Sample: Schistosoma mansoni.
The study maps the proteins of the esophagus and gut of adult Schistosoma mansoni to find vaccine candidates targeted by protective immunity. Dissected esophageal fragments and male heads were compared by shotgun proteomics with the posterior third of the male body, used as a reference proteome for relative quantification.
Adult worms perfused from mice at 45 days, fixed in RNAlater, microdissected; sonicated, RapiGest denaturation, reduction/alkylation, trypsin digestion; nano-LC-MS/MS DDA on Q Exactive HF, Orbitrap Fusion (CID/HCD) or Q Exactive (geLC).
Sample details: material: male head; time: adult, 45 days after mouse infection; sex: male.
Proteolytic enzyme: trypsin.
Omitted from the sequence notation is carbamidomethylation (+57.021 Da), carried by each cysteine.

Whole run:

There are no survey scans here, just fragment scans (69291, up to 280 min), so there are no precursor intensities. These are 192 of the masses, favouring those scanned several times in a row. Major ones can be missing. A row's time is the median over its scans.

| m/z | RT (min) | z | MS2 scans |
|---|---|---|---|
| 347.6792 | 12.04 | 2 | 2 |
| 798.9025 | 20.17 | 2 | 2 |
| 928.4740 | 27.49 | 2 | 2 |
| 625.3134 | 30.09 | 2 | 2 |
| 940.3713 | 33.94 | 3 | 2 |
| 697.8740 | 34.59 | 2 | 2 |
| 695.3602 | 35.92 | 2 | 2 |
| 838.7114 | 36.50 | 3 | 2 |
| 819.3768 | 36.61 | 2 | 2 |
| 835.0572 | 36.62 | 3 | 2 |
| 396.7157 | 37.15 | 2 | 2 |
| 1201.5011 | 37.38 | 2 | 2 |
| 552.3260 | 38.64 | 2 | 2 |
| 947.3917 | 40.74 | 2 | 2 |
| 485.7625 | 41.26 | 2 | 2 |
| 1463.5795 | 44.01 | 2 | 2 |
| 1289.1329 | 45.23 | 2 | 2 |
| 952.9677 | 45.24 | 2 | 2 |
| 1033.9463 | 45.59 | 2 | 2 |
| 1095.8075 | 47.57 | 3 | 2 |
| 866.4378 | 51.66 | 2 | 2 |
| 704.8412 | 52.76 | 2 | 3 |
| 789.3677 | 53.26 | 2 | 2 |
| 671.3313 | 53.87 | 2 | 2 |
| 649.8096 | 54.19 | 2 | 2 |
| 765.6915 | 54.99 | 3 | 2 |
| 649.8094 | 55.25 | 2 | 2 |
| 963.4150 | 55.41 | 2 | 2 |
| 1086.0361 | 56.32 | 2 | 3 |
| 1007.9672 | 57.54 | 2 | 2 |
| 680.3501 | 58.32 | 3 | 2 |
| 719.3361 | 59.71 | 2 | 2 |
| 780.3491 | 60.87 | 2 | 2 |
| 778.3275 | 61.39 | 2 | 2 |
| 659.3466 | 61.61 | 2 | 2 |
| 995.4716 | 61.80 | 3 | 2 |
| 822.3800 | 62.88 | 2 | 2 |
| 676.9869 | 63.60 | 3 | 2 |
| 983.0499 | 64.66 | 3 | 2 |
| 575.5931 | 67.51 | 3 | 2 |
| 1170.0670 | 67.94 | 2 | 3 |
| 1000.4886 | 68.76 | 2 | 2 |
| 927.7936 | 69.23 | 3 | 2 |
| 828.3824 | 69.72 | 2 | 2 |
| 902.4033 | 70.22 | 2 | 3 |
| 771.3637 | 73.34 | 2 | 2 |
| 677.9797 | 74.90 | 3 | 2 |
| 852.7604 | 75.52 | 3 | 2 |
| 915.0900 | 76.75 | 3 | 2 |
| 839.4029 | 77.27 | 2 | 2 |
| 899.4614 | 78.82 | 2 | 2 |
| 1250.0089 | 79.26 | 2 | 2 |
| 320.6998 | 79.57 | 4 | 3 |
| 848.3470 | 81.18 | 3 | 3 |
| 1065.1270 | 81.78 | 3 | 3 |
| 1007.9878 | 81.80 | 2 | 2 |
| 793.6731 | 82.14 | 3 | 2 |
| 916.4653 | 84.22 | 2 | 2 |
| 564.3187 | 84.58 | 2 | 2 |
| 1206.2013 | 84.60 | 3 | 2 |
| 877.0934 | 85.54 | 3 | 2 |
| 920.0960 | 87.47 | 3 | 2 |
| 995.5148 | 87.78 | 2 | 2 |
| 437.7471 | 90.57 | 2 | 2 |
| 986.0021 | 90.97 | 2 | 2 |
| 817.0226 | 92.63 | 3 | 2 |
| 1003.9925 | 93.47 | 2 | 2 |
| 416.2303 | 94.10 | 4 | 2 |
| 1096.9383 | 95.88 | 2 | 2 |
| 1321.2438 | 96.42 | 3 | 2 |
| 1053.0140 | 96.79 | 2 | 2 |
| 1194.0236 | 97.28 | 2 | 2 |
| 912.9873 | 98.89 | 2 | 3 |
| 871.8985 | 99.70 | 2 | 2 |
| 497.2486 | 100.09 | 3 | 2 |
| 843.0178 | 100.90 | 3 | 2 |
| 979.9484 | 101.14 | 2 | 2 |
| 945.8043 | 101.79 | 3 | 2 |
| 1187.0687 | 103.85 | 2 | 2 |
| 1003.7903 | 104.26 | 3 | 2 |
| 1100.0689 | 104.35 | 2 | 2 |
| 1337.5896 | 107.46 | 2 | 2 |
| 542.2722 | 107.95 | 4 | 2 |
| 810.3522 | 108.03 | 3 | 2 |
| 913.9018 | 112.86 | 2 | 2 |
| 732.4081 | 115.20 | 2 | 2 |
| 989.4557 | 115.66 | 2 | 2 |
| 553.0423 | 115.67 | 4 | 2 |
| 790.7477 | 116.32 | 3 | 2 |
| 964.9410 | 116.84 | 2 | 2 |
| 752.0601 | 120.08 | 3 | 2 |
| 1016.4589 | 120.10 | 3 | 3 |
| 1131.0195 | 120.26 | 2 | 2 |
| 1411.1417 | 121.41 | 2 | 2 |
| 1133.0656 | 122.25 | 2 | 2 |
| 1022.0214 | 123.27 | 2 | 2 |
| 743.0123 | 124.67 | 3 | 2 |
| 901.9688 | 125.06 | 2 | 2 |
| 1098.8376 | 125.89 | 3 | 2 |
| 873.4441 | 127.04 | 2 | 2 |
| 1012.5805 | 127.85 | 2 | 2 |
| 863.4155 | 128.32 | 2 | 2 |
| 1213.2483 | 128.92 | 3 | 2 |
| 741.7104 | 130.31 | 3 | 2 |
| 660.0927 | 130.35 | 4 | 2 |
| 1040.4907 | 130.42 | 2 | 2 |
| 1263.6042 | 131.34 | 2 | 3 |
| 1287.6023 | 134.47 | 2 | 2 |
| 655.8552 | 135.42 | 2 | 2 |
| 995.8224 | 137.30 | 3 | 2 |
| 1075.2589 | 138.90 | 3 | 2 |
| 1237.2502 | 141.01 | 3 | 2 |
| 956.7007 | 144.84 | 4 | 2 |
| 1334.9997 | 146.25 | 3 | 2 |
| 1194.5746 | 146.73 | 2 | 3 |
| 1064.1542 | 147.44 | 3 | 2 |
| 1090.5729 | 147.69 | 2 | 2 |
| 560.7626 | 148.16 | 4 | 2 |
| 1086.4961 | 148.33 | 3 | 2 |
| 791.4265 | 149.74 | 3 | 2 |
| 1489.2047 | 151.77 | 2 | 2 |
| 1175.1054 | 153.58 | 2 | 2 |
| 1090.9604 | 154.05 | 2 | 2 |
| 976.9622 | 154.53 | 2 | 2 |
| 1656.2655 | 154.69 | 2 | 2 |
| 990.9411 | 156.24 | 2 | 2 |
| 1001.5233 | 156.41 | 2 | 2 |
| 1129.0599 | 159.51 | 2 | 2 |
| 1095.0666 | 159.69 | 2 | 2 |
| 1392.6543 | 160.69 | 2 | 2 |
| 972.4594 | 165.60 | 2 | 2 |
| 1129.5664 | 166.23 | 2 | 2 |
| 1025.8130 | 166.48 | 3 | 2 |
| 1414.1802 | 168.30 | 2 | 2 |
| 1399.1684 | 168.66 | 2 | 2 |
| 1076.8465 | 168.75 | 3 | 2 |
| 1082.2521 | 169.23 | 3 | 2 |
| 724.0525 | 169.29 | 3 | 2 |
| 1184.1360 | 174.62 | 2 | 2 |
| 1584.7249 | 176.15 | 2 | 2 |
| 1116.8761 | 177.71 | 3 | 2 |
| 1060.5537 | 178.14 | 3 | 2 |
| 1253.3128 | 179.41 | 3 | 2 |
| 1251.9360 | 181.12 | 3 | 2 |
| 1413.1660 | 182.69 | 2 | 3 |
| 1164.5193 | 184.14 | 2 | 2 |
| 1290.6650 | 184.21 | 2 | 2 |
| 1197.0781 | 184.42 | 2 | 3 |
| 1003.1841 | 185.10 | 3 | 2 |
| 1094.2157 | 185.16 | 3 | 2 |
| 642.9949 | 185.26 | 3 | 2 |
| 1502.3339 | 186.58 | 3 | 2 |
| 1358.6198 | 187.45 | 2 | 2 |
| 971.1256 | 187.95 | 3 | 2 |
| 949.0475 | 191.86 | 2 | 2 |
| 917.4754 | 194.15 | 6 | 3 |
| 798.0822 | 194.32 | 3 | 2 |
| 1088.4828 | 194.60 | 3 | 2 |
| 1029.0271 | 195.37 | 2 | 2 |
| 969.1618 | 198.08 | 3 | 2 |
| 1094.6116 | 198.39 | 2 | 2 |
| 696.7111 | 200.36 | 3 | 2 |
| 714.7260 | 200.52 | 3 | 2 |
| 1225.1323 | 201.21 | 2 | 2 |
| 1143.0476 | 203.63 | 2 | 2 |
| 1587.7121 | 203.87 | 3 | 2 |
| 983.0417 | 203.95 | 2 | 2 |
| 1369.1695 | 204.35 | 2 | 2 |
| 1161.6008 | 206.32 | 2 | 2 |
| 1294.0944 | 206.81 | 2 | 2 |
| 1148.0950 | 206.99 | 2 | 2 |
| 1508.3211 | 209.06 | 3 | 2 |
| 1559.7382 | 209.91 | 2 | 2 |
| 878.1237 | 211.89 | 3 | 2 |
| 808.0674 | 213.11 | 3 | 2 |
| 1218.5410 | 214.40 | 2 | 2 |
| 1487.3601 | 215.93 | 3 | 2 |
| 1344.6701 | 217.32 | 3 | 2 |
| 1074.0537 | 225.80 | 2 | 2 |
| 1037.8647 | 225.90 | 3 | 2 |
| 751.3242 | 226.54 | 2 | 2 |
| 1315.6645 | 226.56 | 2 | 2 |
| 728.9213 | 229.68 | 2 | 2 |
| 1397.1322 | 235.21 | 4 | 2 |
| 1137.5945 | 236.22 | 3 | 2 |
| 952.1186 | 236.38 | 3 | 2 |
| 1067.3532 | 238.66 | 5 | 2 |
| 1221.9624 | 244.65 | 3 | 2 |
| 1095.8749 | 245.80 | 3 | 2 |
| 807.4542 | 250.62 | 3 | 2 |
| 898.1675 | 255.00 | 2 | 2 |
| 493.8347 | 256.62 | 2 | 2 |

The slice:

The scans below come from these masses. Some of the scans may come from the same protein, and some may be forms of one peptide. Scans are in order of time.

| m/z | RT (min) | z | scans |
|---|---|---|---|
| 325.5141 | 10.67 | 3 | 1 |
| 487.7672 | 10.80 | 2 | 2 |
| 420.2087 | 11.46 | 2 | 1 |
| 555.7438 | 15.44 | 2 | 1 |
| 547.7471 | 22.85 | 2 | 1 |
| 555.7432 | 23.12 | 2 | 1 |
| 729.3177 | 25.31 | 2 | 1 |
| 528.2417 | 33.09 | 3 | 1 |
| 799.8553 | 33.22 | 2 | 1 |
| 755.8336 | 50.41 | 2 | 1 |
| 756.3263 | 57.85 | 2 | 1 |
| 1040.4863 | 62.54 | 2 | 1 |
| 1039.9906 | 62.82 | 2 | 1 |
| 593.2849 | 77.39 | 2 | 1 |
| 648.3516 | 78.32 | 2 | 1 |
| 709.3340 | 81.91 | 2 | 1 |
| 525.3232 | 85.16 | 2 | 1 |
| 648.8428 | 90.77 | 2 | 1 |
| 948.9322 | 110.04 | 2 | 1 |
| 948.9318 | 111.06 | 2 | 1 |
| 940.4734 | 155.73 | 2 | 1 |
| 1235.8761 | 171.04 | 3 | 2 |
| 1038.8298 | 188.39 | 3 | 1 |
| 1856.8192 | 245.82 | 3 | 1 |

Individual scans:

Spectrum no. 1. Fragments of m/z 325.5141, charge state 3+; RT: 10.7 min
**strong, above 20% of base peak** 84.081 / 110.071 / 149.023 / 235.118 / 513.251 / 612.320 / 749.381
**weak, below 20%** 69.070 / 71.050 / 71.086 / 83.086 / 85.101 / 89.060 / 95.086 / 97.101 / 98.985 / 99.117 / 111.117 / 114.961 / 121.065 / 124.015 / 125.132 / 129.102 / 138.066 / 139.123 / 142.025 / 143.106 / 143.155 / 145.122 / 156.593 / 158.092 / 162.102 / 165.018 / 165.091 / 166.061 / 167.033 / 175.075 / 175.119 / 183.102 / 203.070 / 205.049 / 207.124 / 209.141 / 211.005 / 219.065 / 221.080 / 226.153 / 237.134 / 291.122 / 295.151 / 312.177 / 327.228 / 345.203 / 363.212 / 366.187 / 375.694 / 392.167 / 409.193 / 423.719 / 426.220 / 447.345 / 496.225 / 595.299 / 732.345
Fragment matches: 175.119 -> y1 | 312.177 -> y2 | 156.593 -> y2^2 | 426.220 -> y3 | 513.251 -> y4 | 612.320 -> y5 | 749.381 -> y6 | 423.719 -> y7^2 | 226.153 -> b2 | 363.212 -> b3 | 158.092 -> y1-NH3 | 295.151 -> y2-NH3 | 409.193 -> y3-NH3 | 496.225 -> y4-NH3 | 595.299 -> y5-NH3 | 732.345 -> y6-NH3 | 366.187 -> y6-H2O^2 | 345.203 -> b3-H2O | 84.081 -> imm(K-NH3) | 110.071 -> imm(H)
Ranking:
  KPHVSNHR [99%]

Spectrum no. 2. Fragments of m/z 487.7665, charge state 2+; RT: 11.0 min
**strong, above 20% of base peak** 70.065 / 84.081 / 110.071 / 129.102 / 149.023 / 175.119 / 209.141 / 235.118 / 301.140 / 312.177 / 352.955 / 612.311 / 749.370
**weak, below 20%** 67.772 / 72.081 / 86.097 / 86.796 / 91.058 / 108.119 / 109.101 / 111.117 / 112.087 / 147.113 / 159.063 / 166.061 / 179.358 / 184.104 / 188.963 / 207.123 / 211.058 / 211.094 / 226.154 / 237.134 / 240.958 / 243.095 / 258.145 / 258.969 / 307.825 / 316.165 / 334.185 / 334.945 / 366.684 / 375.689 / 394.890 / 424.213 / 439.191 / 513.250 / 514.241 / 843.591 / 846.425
Same neutral mass as scan 1, in a different charge state and at about the same time. The peaks in common include that scan's b2, y1, y2, y4, y5 and y6.
Fragment matches: 175.119 -> y1 | 312.177 -> y2 | 513.250 -> y4 | 612.311 -> y5 | 749.370 -> y6 | 846.425 -> y7 | 226.154 -> b2 | 366.684 -> y6-NH3^2 | 207.123 -> internal-PH-CO | 235.118 -> internal-PH | 237.134 -> internal-HV | 334.185 -> internal-PHV | 70.065 -> imm(P) | 72.081 -> imm(V) | 84.081 -> imm(K-NH3) | 110.071 -> imm(H) | 112.087 -> imm(R-NH3)
Ranking:
  KPHVSNHR [99%]

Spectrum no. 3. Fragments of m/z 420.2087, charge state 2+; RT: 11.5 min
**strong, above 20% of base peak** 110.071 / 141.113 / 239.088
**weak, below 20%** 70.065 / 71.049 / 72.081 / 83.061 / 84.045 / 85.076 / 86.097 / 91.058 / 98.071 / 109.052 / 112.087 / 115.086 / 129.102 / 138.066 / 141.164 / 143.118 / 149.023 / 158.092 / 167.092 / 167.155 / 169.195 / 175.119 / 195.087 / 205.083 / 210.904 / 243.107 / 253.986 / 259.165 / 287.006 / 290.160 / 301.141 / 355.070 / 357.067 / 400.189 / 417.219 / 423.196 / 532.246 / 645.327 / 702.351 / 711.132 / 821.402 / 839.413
Fragment matches: 175.119 -> y1 | 417.219 -> y3 | 532.246 -> y4 | 645.327 -> y5 | 702.351 -> y6 | 195.087 -> b2 | 423.196 -> b4 | 158.092 -> y1-NH3 | 400.189 -> y3-NH3 | 290.160 -> b3-H2O | 167.092 -> a2 | 839.413 -> precursor | 84.045 -> imm(Q-NH3) | 86.097 -> imm(L/I) | 110.071 -> imm(H) | 112.087 -> imm(R-NH3)
Ranking:
  HGLDNQR [99%]

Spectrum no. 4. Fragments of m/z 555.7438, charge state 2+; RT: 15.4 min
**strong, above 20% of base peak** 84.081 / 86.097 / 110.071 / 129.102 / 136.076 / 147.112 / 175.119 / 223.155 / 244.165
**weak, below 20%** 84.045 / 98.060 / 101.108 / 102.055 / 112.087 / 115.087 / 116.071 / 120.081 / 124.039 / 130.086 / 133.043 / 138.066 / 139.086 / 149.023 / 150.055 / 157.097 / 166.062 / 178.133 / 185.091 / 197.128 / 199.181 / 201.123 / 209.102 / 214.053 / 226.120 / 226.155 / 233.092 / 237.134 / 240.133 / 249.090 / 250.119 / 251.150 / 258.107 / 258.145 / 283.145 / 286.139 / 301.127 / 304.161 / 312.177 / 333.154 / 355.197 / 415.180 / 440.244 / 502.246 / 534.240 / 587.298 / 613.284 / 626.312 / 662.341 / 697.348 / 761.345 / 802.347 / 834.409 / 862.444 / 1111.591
Fragment matches: 147.112 -> y1 | 244.165 -> y2 | 502.246 -> y4 | 761.345 -> y6 | 249.090 -> b2 | 129.102 -> y1-H2O | 130.086 -> y1-NH3 | 226.155 -> y2-H2O | 355.197 -> y3-H2O | 613.284 -> y5-NH3 | 185.091 -> b2-CH4SO | 286.139 -> b3-CH4SO | 84.045 -> imm(E-H2O) | 84.081 -> imm(K-NH3) | 101.108 -> imm(K) | 102.055 -> imm(E)
Ranking:
  TM(+15.99)TMQEEPK [85%]
  TMTM(+15.99)QEEPK [5%]

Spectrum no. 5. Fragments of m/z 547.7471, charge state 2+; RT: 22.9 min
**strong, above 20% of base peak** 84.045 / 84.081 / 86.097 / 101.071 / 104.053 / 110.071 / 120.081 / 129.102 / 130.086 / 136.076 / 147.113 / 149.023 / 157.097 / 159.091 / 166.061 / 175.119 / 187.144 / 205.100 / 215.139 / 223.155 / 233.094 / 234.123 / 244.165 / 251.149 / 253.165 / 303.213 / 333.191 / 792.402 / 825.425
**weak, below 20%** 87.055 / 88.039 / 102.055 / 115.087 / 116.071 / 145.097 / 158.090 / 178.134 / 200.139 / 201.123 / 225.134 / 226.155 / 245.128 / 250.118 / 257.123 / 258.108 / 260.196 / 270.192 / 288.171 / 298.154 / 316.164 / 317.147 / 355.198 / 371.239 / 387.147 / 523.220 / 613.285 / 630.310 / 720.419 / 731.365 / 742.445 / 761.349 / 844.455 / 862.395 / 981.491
Relative to scan 4, this peptide measures about 15.99 Da lighter. Recurring here: that scan's y1, y2 and y6. Moved by the same mass: that scan's b2 to 233.094.
Fragment matches: 147.113 -> y1 | 244.165 -> y2 | 630.310 -> y5 | 761.349 -> y6 | 862.395 -> y7 | 233.094 -> b2 | 129.102 -> y1-H2O | 130.086 -> y1-NH3 | 226.155 -> y2-H2O | 355.198 -> y3-H2O | 613.285 -> y5-NH3 | 205.100 -> a2 | 84.045 -> imm(E-H2O) | 84.081 -> imm(K-NH3) | 101.071 -> imm(Q) | 102.055 -> imm(E) | 104.053 -> imm(M)
Ranking:
  TMTMQEEPK [99%]

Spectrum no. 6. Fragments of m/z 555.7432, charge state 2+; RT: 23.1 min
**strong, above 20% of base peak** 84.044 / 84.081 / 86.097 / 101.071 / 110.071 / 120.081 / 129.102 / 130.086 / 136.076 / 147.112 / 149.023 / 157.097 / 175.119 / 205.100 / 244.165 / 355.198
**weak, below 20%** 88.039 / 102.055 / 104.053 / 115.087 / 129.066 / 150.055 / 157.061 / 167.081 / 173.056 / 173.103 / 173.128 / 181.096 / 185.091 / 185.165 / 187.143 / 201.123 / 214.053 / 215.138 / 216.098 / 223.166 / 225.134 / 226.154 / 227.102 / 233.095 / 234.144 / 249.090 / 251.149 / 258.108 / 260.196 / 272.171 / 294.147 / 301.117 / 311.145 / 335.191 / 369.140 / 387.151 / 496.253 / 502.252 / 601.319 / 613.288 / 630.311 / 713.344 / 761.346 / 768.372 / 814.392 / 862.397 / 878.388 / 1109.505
Same precursor as scan 4, but 8 min later. Shared peaks include scan 4's b2, y1, y2, y4 and y6.
Fragment matches: 147.112 -> y1 | 244.165 -> y2 | 502.252 -> y4 | 630.311 -> y5 | 761.346 -> y6 | 862.397 -> y7 | 249.090 -> b2 | 129.102 -> y1-H2O | 130.086 -> y1-NH3 | 226.154 -> y2-H2O | 355.198 -> y3-H2O | 613.288 -> y5-NH3 | 185.091 -> b2-CH4SO | 84.044 -> imm(E-H2O) | 84.081 -> imm(K-NH3) | 101.071 -> imm(Q) | 102.055 -> imm(E) | 104.053 -> imm(M)
Ranking:
  TM(+15.99)TMQEEPK [95%]

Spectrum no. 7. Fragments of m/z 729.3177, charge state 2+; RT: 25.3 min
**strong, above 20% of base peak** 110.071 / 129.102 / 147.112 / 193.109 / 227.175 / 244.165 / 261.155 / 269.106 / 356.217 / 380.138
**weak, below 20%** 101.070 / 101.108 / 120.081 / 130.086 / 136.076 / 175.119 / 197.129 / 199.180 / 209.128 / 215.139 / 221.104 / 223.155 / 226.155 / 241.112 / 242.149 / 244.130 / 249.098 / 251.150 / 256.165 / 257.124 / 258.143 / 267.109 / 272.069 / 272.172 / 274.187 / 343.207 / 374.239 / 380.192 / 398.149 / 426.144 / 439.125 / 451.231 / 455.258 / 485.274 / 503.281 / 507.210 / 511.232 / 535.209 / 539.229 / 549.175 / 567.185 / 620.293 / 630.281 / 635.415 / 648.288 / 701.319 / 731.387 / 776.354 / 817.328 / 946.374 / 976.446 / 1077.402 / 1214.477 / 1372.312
Fragment matches: 147.112 -> y1 | 244.165 -> y2 | 269.106 -> b2 | 398.149 -> b3 | 535.209 -> b4 | 648.288 -> b5 | 776.354 -> b6 | 1214.477 -> b9 | 129.102 -> y1-H2O | 130.086 -> y1-NH3 | 226.155 -> y2-H2O | 380.138 -> b3-H2O | 630.281 -> b5-H2O | 241.112 -> a2 | 507.210 -> a4 | 620.293 -> a5 | 223.155 -> internal-HI-CO | 242.149 -> internal-IQ | 249.098 -> internal-EH-H2O | 251.150 -> internal-HI | 267.109 -> internal-EH | 380.192 -> internal-EHI | 439.125 -> internal-CYD | 511.232 -> internal-MEHI | 567.185 -> internal-QCYD | 101.070 -> imm(Q) | 101.108 -> imm(K) | 110.071 -> imm(H) | 136.076 -> imm(Y)
Ranking:
  HMEHIQCYDPK [99%]

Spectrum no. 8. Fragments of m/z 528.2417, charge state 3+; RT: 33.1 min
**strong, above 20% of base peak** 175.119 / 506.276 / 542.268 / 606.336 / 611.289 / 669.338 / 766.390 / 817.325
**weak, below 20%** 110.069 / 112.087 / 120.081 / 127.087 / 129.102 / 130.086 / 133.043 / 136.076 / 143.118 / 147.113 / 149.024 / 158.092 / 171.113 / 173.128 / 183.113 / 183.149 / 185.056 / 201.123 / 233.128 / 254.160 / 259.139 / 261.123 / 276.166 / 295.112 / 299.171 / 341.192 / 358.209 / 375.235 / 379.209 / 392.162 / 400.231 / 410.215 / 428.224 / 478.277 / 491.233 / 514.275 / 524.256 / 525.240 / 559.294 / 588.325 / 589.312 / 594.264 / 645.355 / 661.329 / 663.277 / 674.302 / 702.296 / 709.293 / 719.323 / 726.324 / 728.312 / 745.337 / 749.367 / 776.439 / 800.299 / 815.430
Fragment matches: 175.119 -> y1 | 276.166 -> y2 | 375.235 -> y3 | 506.276 -> y4 | 669.338 -> y5 | 766.390 -> y6 | 254.160 -> b2 | 341.192 -> b3 | 428.224 -> b4 | 542.268 -> b5 | 702.296 -> b6 | 817.325 -> b7 | 158.092 -> y1-NH3 | 259.139 -> y2-NH3 | 358.209 -> y3-NH3 | 749.367 -> y6-NH3 | 410.215 -> b4-H2O | 524.256 -> b5-H2O | 525.240 -> b5-NH3 | 800.299 -> b7-NH3 | 400.231 -> a4 | 514.275 -> a5 | 674.302 -> a6 | 173.128 -> internal-VT-CO | 183.113 -> internal-VT-H2O | 201.123 -> internal-VT | 233.128 -> internal-PY-CO | 261.123 -> internal-PY | 295.112 -> internal-YM | 392.162 -> internal-PYM | 491.233 -> internal-PYMV | 112.087 -> imm(R-NH3) | 133.043 -> imm(C(cam)) | 136.076 -> imm(Y)
Ranking:
  RPSSNCDPYMVTR [99%]

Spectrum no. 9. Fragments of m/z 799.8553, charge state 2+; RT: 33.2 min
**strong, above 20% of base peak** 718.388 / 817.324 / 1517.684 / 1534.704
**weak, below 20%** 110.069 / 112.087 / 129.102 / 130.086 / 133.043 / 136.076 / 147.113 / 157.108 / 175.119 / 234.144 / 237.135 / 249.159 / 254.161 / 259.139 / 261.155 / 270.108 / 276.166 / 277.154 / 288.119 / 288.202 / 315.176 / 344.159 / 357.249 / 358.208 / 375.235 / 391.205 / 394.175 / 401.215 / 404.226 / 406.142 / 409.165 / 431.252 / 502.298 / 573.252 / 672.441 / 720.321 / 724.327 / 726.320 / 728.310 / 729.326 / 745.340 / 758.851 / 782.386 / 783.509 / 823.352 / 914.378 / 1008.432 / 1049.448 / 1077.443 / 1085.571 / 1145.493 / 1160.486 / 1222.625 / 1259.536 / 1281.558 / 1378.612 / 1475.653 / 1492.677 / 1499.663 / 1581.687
Relative to scan 8, the neutral mass is about 15.99 Da heavier. Recurring here: that scan's b2, b7, y1, y2 and y3. Shifted by that mass: that scan's y6 to 782.386.
Fragment matches: 175.119 -> y1 | 276.166 -> y2 | 375.235 -> y3 | 782.386 -> y6 | 254.161 -> b2 | 817.324 -> b7 | 409.165 -> b7^2 | 914.378 -> b8 | 1077.443 -> b9 | 157.108 -> y1-H2O | 259.139 -> y2-NH3 | 358.208 -> y3-NH3 | 718.388 -> y6-CH4SO | 1281.558 -> y11-CH4SO | 1378.612 -> y12-CH4SO | 237.135 -> b2-NH3 | 1160.486 -> b10-CH4SO | 1049.448 -> a9 | 112.087 -> imm(R-NH3) | 133.043 -> imm(C(cam)) | 136.076 -> imm(Y)
Ranking:
  RPSSNCDPYM(+15.99)VTR [99%]

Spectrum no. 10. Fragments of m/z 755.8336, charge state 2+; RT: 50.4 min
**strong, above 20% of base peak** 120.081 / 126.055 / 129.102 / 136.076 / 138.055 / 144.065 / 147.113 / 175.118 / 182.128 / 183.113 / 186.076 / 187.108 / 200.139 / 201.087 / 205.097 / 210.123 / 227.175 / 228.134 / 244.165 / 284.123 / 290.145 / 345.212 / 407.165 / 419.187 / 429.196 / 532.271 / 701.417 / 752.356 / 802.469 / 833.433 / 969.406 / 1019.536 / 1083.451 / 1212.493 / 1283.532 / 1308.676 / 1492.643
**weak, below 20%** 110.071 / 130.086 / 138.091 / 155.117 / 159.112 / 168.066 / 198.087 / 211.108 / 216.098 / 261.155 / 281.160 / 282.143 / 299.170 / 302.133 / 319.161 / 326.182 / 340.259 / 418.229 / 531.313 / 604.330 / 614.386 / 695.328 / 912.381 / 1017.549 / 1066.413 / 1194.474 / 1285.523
Fragment matches: 175.118 -> y1 | 290.145 -> y2 | 419.187 -> y3 | 532.271 -> y4 | 695.328 -> y5 | 752.356 -> y6 | 912.381 -> y7 | 969.406 -> y8 | 1083.451 -> y9 | 1212.493 -> y10 | 1283.532 -> y11 | 228.134 -> b2 | 299.170 -> b3 | 1194.474 -> y10-H2O | 210.123 -> b2-H2O | 211.108 -> b2-NH3 | 281.160 -> b3-H2O | 282.143 -> b3-NH3 | 200.139 -> a2 | 136.076 -> imm(Y)
Ranking:
  QVAENGCGYLEDR [99%]

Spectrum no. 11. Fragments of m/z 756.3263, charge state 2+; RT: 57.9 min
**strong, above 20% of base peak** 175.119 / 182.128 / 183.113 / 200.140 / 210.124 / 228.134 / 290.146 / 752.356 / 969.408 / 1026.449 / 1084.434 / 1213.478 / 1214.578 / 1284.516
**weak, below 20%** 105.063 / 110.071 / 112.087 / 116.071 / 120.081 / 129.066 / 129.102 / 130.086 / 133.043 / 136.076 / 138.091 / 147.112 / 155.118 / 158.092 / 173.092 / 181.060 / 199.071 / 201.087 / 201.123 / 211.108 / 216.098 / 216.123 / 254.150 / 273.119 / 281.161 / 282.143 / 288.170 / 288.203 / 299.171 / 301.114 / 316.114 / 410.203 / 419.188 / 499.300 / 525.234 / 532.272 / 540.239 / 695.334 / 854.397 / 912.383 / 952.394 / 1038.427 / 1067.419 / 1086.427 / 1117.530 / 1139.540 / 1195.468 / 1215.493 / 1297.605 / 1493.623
Against scan 10, this peptide measures about 0.99 Da heavier. The peaks in common include scan 10's y1, y2, y3, y4, y5, y6, y7 and y8. Moved by the same mass: that scan's y9 to 1084.434, y10 to 1213.478, y11 to 1284.516.
Fragment matches: 175.119 -> y1 | 290.146 -> y2 | 419.188 -> y3 | 532.272 -> y4 | 695.334 -> y5 | 752.356 -> y6 | 912.383 -> y7 | 969.408 -> y8 | 1084.434 -> y9 | 1213.478 -> y10 | 1284.516 -> y11 | 228.134 -> b2 | 299.171 -> b3 | 158.092 -> y1-NH3 | 273.119 -> y2-NH3 | 1195.468 -> y10-H2O | 210.124 -> b2-H2O | 211.108 -> b2-NH3 | 281.161 -> b3-H2O | 282.143 -> b3-NH3 | 410.203 -> b4-H2O | 525.234 -> b5-H2O | 200.140 -> a2 | 173.092 -> internal-AE-CO | 201.087 -> internal-AE | 316.114 -> internal-AEN(+0.98) | 112.087 -> imm(R-NH3) | 133.043 -> imm(C(cam)) | 136.076 -> imm(Y)
Ranking:
  QVAEN(+0.98)GCGYLEDR [99%]

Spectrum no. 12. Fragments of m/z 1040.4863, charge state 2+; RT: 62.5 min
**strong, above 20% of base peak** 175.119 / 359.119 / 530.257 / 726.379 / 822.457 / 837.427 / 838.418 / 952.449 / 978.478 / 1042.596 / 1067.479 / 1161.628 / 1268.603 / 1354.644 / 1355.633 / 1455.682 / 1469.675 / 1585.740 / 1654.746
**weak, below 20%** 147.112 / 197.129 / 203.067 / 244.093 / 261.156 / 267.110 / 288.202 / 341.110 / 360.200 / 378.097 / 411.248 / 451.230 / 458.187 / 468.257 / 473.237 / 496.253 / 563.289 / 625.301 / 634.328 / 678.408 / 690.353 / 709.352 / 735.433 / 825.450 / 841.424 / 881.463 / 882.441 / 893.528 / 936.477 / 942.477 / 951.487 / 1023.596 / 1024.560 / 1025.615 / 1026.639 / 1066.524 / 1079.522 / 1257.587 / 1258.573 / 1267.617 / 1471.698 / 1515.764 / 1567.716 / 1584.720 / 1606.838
Fragment matches: 175.119 -> y1 | 360.200 -> y3 | 690.353 -> y7 | 837.427 -> y8 | 952.449 -> y9 | 1067.479 -> y10 | 1267.617 -> y12 | 1354.644 -> y13 | 1455.682 -> y14 | 1584.720 -> y15 | 496.253 -> b5 | 625.301 -> b6 | 1567.716 -> y15-NH3 | 197.129 -> b2-H2O | 468.257 -> a5
Ranking:
  LTGSHETSSIN(+0.98)DFSSGVANR [99%]

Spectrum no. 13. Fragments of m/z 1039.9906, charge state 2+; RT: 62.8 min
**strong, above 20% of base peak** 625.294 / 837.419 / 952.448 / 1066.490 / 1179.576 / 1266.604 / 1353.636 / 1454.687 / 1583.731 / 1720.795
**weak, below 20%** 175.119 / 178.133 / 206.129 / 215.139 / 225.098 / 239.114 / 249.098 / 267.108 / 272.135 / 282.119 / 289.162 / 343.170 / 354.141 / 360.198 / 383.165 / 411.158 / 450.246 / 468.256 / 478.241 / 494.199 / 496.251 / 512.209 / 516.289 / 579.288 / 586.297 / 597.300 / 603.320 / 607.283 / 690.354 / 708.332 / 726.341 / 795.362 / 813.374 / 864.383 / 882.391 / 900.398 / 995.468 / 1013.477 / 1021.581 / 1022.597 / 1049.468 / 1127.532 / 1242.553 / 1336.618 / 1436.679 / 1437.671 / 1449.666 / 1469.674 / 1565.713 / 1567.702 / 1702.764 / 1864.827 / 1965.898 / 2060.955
Compared with scan 12, this peptide measures about 0.99 Da lighter. Shared peaks include that scan's b5, b6, y1, y3, y7, y8 and y9. Moved by the same mass: that scan's y10 to 1066.490, y12 to 1266.604, y13 to 1353.636, y14 to 1454.687, y15 to 1583.731.
Fragment matches: 175.119 -> y1 | 289.162 -> y2 | 360.198 -> y3 | 516.289 -> y5 | 603.320 -> y6 | 690.354 -> y7 | 837.419 -> y8 | 952.448 -> y9 | 1066.490 -> y10 | 1179.576 -> y11 | 1266.604 -> y12 | 1353.636 -> y13 | 1454.687 -> y14 | 1583.731 -> y15 | 1720.795 -> y16 | 1864.827 -> y18 | 1965.898 -> y19 | 215.139 -> b2 | 496.251 -> b5 | 625.294 -> b6 | 726.341 -> b7 | 813.374 -> b8 | 900.398 -> b9 | 1127.532 -> b11 | 1242.553 -> b12 | 272.135 -> y2-NH3 | 343.170 -> y3-NH3 | 586.297 -> y6-NH3 | 1049.468 -> y10-NH3 | 1336.618 -> y13-NH3 | 1436.679 -> y14-H2O | 1437.671 -> y14-NH3 | 1565.713 -> y15-H2O | 478.241 -> b5-H2O | 607.283 -> b6-H2O | 708.332 -> b7-H2O | 795.362 -> b8-H2O | 882.391 -> b9-H2O | 1702.764 -> b17-NH3 | 468.256 -> a5 | 597.300 -> a6 | 225.098 -> internal-SH | 239.114 -> internal-HE-CO | 249.098 -> internal-HE-H2O | 267.108 -> internal-HE | 282.119 -> internal-GSH | 354.141 -> internal-SHE | 383.165 -> internal-TGSH
Ranking:
  LTGSHETSSINDFSSGVANR [99%]

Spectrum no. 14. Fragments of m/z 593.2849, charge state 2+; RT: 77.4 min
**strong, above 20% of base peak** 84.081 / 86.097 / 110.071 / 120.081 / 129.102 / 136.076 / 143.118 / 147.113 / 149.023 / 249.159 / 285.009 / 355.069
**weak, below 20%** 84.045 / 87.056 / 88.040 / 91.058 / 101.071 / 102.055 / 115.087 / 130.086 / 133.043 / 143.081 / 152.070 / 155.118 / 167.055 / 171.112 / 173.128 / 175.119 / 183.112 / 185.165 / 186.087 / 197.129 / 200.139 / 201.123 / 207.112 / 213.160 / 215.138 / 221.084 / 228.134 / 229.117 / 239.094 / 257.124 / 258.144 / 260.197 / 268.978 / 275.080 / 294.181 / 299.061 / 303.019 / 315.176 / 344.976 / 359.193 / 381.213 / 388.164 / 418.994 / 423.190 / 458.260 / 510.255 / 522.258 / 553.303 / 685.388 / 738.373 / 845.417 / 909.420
Fragment matches: 147.113 -> y1 | 423.190 -> y3 | 522.258 -> y4 | 909.420 -> y7 | 129.102 -> y1-H2O | 130.086 -> y1-NH3 | 258.144 -> y2-H2O | 359.193 -> y3-CH4SO | 458.260 -> y4-CH4SO | 685.388 -> y6-CH4SO | 845.417 -> y7-CH4SO | 249.159 -> a2 | 388.164 -> internal-LCN | 84.045 -> imm(E-H2O) | 84.081 -> imm(K-NH3) | 86.097 -> imm(L/I) | 87.056 -> imm(N) | 102.055 -> imm(E) | 133.043 -> imm(C(cam)) | 136.076 -> imm(Y)
Ranking:
  YLCNLVM(+15.99)EK [99%]

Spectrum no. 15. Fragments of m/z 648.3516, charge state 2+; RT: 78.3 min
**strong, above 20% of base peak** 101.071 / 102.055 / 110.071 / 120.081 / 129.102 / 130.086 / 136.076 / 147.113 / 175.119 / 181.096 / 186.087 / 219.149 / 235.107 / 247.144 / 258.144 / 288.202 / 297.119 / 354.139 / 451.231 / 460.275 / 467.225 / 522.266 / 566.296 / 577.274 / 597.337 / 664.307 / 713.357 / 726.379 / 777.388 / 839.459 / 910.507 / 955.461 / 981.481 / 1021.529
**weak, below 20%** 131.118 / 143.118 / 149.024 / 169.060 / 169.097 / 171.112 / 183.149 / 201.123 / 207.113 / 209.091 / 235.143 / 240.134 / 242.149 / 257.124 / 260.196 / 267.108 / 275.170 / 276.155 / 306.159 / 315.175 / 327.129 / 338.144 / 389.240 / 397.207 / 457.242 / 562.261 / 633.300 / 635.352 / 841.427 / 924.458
Fragment matches: 147.113 -> y1 | 276.155 -> y2 | 389.240 -> y3 | 460.275 -> y4 | 597.337 -> y5 | 726.379 -> y6 | 839.459 -> y7 | 910.507 -> y8 | 258.144 -> b3 | 457.242 -> b5 | 129.102 -> y1-H2O | 130.086 -> y1-NH3 | 1021.529 -> y9-NH3 | 240.134 -> b3-H2O | 566.296 -> b11-H2O^2 | 338.144 -> internal-EHA | 451.231 -> internal-AIEH | 101.071 -> imm(Q) | 102.055 -> imm(E) | 110.071 -> imm(H)
Ranking:
  SGLQAIEHAIEK [99%]

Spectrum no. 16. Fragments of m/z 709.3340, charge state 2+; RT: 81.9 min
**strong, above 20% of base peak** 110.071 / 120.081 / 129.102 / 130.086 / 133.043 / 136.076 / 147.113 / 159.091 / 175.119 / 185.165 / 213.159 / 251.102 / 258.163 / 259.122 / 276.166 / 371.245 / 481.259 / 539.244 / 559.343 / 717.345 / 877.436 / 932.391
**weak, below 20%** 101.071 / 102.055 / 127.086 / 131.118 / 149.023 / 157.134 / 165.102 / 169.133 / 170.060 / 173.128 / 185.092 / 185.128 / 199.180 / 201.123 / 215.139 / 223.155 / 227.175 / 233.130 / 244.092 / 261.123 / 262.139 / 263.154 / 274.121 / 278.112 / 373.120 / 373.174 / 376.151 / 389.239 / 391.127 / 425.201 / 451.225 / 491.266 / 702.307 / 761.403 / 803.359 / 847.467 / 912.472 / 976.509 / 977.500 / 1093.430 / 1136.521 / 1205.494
Fragment matches: 147.113 -> y1 | 262.139 -> y2 | 425.201 -> y3 | 539.244 -> y4 | 702.307 -> y5 | 803.359 -> y6 | 932.391 -> y7 | 1205.494 -> y9 | 213.159 -> b2 | 129.102 -> y1-H2O | 130.086 -> y1-NH3 | 185.165 -> a2 | 391.127 -> internal-CET | 102.055 -> imm(E) | 133.043 -> imm(C(cam)) | 136.076 -> imm(Y)
Ranking:
  LVLCETYNYDK [99%]

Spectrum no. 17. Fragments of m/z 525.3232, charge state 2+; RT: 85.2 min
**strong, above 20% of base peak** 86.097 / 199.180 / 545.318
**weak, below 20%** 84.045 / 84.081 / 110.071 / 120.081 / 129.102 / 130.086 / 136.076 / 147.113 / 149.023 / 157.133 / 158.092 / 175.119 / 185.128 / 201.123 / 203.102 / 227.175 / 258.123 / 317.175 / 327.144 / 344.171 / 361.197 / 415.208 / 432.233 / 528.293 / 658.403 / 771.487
Fragment matches: -
Ranking: unknown

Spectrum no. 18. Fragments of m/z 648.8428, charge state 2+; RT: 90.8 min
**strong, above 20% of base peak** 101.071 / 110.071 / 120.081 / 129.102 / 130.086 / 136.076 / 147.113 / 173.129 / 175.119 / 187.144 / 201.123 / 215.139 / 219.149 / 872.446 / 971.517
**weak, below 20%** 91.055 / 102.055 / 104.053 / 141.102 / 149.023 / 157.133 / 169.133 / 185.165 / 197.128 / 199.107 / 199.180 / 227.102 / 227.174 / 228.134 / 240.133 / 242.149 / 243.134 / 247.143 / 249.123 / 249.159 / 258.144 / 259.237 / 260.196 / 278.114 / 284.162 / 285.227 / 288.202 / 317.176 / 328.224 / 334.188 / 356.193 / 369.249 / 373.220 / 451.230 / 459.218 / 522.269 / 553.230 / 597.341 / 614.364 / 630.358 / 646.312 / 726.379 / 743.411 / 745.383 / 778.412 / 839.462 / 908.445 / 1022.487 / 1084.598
Relative to scan 15, the neutral mass is about 0.98 Da heavier. The peaks in common include scan 15's b3, y1, y5, y6 and y7.
Fragment matches: 147.113 -> y1 | 597.341 -> y5 | 726.379 -> y6 | 839.462 -> y7 | 258.144 -> b3 | 908.445 -> b9 | 129.102 -> y1-H2O | 130.086 -> y1-NH3 | 240.133 -> b3-H2O | 102.055 -> imm(E) | 110.071 -> imm(H)
Ranking:
  SGLQ(+0.98)AIEHAIEK [80%]
  something unlisted [20%]

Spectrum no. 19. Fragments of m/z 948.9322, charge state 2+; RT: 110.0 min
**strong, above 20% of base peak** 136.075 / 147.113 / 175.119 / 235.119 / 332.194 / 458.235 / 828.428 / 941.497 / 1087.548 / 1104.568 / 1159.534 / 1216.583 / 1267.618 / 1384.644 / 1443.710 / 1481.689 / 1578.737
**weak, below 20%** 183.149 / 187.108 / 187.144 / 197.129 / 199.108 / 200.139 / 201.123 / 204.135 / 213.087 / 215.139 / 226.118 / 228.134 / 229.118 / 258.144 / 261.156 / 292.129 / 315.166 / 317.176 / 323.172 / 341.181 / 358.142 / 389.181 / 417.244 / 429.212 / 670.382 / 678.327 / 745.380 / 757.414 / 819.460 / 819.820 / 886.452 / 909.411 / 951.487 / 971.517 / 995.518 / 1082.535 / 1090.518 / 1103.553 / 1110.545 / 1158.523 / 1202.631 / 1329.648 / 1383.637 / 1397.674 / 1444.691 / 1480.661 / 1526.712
Fragment matches: 147.113 -> y1 | 204.135 -> y2 | 332.194 -> y4 | 678.327 -> y7 | 1158.523 -> y11 | 1384.644 -> y13 | 1481.689 -> y14 | 1578.737 -> y15 | 187.108 -> y2-NH3 | 258.144 -> y3-NH3 | 315.166 -> y4-NH3 | 228.134 -> internal-VGA | 136.075 -> imm(Y)
Ranking:
  NGFPPPQ(+0.98)GPYYCSVGAGK [70%]
  N(+0.98)GFPPPQGPYYCSVGAGK [15%]
  something unlisted [15%]

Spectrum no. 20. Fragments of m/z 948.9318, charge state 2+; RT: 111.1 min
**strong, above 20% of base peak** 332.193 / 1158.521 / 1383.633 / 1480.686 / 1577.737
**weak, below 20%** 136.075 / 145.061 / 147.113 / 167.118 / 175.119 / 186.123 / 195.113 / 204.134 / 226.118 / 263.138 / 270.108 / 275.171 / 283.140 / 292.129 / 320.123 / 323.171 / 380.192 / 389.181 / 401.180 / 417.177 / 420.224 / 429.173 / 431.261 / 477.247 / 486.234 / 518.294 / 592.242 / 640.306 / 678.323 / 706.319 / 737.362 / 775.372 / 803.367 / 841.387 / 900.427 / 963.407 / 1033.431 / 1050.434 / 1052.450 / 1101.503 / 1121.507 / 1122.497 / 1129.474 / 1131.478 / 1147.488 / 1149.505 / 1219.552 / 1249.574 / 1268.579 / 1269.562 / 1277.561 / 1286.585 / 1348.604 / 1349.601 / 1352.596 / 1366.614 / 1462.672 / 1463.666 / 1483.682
Fragment matches: 147.113 -> y1 | 204.134 -> y2 | 275.171 -> y3 | 332.193 -> y4 | 431.261 -> y5 | 518.294 -> y6 | 678.323 -> y7 | 841.387 -> y8 | 1101.503 -> y10 | 1158.521 -> y11 | 1286.585 -> y12 | 1383.633 -> y13 | 1480.686 -> y14 | 1577.737 -> y15 | 320.123 -> b3 | 417.177 -> b4 | 1219.552 -> b11 | 186.123 -> y2-H2O | 1268.579 -> y12-H2O | 1269.562 -> y12-NH3 | 1366.614 -> y13-NH3 | 1462.672 -> y14-H2O | 1463.666 -> y14-NH3 | 145.061 -> a2 | 292.129 -> a3 | 389.181 -> a4 | 167.118 -> internal-PP-CO | 195.113 -> internal-PP | 226.118 -> internal-PQ | 283.140 -> internal-PQG | 323.171 -> internal-PPQ | 380.192 -> internal-PPQG | 420.224 -> internal-PPPQ | 477.247 -> internal-PPPQG | 640.306 -> internal-PPQGPY | 706.319 -> internal-PQGPYY | 136.075 -> imm(Y)
Ranking:
  N(+0.98)GFPPPQGPYYCSVGAGK [95%]

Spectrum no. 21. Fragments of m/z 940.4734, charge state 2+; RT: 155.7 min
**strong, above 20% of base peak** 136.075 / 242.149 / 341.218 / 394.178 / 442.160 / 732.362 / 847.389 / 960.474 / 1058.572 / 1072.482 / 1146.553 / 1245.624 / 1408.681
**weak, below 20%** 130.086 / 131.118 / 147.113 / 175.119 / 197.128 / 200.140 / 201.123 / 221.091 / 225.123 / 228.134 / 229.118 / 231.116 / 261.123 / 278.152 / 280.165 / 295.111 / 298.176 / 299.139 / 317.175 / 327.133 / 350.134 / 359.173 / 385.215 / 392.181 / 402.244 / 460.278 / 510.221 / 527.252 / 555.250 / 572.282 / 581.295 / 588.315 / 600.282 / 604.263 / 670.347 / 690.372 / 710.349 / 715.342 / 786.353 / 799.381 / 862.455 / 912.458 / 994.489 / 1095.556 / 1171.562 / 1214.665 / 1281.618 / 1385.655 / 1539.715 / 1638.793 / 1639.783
Fragment matches: 175.119 -> y1 | 402.244 -> y3 | 588.315 -> y5 | 732.362 -> y7 | 847.389 -> y8 | 960.474 -> y9 | 1146.553 -> y10 | 1245.624 -> y11 | 1408.681 -> y12 | 1539.715 -> y13 | 1638.793 -> y14 | 242.149 -> b2 | 341.218 -> b3 | 385.215 -> y3-NH3 | 715.342 -> y7-NH3 | 225.123 -> b2-NH3 | 200.140 -> internal-QV-CO | 201.123 -> internal-ID-CO | 228.134 -> internal-QV | 229.118 -> internal-ID | 231.116 -> internal-VM | 295.111 -> internal-MY | 359.173 -> internal-QVM | 394.178 -> internal-VMY | 136.075 -> imm(Y) | 1639.783 -> y14 M+1
Ranking:
  IQVMYVWIDGSGENLR [99%]

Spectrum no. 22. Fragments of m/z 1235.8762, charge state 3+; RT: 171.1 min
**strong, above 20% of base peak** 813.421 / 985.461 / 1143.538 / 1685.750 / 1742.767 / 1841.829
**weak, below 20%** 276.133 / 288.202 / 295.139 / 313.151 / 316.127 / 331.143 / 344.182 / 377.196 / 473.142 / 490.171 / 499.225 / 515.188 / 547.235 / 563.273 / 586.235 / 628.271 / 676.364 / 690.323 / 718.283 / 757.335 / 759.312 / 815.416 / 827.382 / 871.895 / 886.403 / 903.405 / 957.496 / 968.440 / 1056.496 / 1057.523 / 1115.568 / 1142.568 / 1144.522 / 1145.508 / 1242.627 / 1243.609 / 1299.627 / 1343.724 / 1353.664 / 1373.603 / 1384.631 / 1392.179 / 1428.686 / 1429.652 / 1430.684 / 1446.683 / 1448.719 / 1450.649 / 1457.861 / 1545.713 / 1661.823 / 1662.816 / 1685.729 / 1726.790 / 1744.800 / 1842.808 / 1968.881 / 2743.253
Fragment matches: 377.196 -> y3 | 563.273 -> y4 | 676.364 -> y5 | 813.421 -> y6 | 985.461 -> y8 | 1056.496 -> y9 | 1143.538 -> y10 | 1242.627 -> y11 | 1299.627 -> y12 | 1428.686 -> y13 | 1685.750 -> y15 | 1742.767 -> y16 | 871.895 -> y16^2 | 1841.829 -> y17 | 331.143 -> b3 | 968.440 -> y8-NH3 | 1429.652 -> y25-NH3^2 | 515.188 -> b5-NH3 | 586.235 -> b6-NH3 | 276.133 -> internal-FQ | 295.139 -> internal-PSQ-H2O | 313.151 -> internal-PSQ | 316.127 -> internal-WE | 628.271 -> internal-PSQWE
Ranking:
  ICGSNAEVMPSQWEFQVGPCEGVSAGDHLWMAR [90%]

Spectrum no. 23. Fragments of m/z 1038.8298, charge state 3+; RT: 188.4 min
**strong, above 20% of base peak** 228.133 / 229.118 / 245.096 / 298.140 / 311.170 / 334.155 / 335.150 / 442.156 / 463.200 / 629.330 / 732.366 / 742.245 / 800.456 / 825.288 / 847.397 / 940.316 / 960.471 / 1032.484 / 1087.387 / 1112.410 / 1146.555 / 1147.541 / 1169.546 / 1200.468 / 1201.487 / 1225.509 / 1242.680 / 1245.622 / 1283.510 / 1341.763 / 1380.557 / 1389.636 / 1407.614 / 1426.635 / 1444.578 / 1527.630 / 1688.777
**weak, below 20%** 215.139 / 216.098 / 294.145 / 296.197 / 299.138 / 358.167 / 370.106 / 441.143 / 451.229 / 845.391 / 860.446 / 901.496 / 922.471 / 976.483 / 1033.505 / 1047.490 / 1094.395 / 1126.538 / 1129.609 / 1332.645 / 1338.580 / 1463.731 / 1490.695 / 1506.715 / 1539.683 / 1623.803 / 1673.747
Relative to scan 21, this peptide measures about 1234.54 Da heavier. Shared peaks include scan 21's y7, y8, y9, y10 and y11.
Fragment matches: 732.366 -> y7 | 847.397 -> y8 | 960.471 -> y9 | 1146.555 -> y10 | 1245.622 -> y11 | 442.156 -> b3 | 358.167 -> y7-NH3^2 | 1688.777 -> b14-H2O | 845.391 -> b14-NH3^2 | 299.138 -> a2
Ranking:
  YYDLPQPDDKIQVMYVWIDGSGENLR [60%]
  something unlisted [40%]
Another precursor seems to contribute: EACEDHPLCIISVFPM(+15.99)LFDCQSDCR [z=3] - 335.150 -> y2 | 742.245 -> b6 | 1087.387 -> y8 | 1112.410 -> b9 | 1338.580 -> b11

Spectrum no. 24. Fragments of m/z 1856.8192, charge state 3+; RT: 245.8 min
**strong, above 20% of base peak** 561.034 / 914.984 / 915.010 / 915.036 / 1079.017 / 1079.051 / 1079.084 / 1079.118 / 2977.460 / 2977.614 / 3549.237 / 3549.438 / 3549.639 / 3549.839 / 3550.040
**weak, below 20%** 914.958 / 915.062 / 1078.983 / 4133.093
Fragment matches: -
Ranking: unassigned

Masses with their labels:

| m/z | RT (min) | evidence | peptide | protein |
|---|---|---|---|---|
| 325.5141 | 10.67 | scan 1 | KPHVSNHR | Glutamine synthetase (G4V9E4) |
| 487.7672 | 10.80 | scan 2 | KPHVSNHR | Glutamine synthetase (G4V9E4) |
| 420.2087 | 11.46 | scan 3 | HGLDNQR | Glutamine synthetase (G4V9E4) |
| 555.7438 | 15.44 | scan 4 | TM(+15.99)TMQEEPK (site uncertain) | Glutamine synthetase (G4V9E4) |
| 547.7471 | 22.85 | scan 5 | TMTMQEEPK | Glutamine synthetase (G4V9E4) |
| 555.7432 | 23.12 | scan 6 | TM(+15.99)TMQEEPK | Glutamine synthetase (G4V9E4) |
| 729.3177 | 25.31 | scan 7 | HMEHIQCYDPK | Glutamine synthetase (G4V9E4) |
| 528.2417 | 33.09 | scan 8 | RPSSNCDPYMVTR | Glutamine synthetase (G4V9E4) |
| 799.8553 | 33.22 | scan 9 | RPSSNCDPYM(+15.99)VTR | Glutamine synthetase (G4V9E4) |
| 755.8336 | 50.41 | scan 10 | QVAENGCGYLEDR | Glutamine synthetase (G4V9E4) |
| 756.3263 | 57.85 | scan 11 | QVAEN(+0.98)GCGYLEDR | Glutamine synthetase (G4V9E4) |
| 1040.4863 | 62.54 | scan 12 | LTGSHETSSIN(+0.98)DFSSGVANR | Glutamine synthetase (G4V9E4) |
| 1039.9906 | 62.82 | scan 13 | LTGSHETSSINDFSSGVANR | Glutamine synthetase (G4V9E4) |
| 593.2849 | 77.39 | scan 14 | YLCNLVM(+15.99)EK | Glutamine synthetase (G4V9E4) |
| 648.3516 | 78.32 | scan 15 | SGLQAIEHAIEK | Glutamine synthetase (G4V9E4) |
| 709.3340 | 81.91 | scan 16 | LVLCETYNYDK | Glutamine synthetase (G4V9E4) |
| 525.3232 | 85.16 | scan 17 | unassigned | - |
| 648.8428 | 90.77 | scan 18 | SGLQ(+0.98)AIEHAIEK (uncertain) | Glutamine synthetase (G4V9E4), if the peptide is right |
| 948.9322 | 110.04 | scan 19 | NGFPPPQ(+0.98)GPYYCSVGAGK (site uncertain) | Glutamine synthetase (G4V9E4) |
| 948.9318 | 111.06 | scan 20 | N(+0.98)GFPPPQGPYYCSVGAGK | Glutamine synthetase (G4V9E4) |
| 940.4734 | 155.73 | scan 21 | IQVMYVWIDGSGENLR | Glutamine synthetase (G4V9E4) |
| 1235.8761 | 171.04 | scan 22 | ICGSNAEVMPSQWEFQVGPCEGVSAGDHLWMAR | Glutamine synthetase (G4V9E4) |
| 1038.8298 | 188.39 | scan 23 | YYDLPQPDDKIQVMYVWIDGSGENLR (uncertain) | Glutamine synthetase (G4V9E4), if the peptide is right |
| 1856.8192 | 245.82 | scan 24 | unassigned | - |

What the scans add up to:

- Scans 1, 2, 3, 4, 5, 6, 7, 8, 9, 10, 11, 12, 13, 14, 15, 16, 19, 20, 21 and 22: 13 peptides of Glutamine synthetase (G4V9E4). These scans cover residues 28-43, 46-54, 98-125, 154-171, 192-224, 268-279, 284-301, 303-322 and 331-356 of its 364 residues. Scans 18 and 23 may belong here too.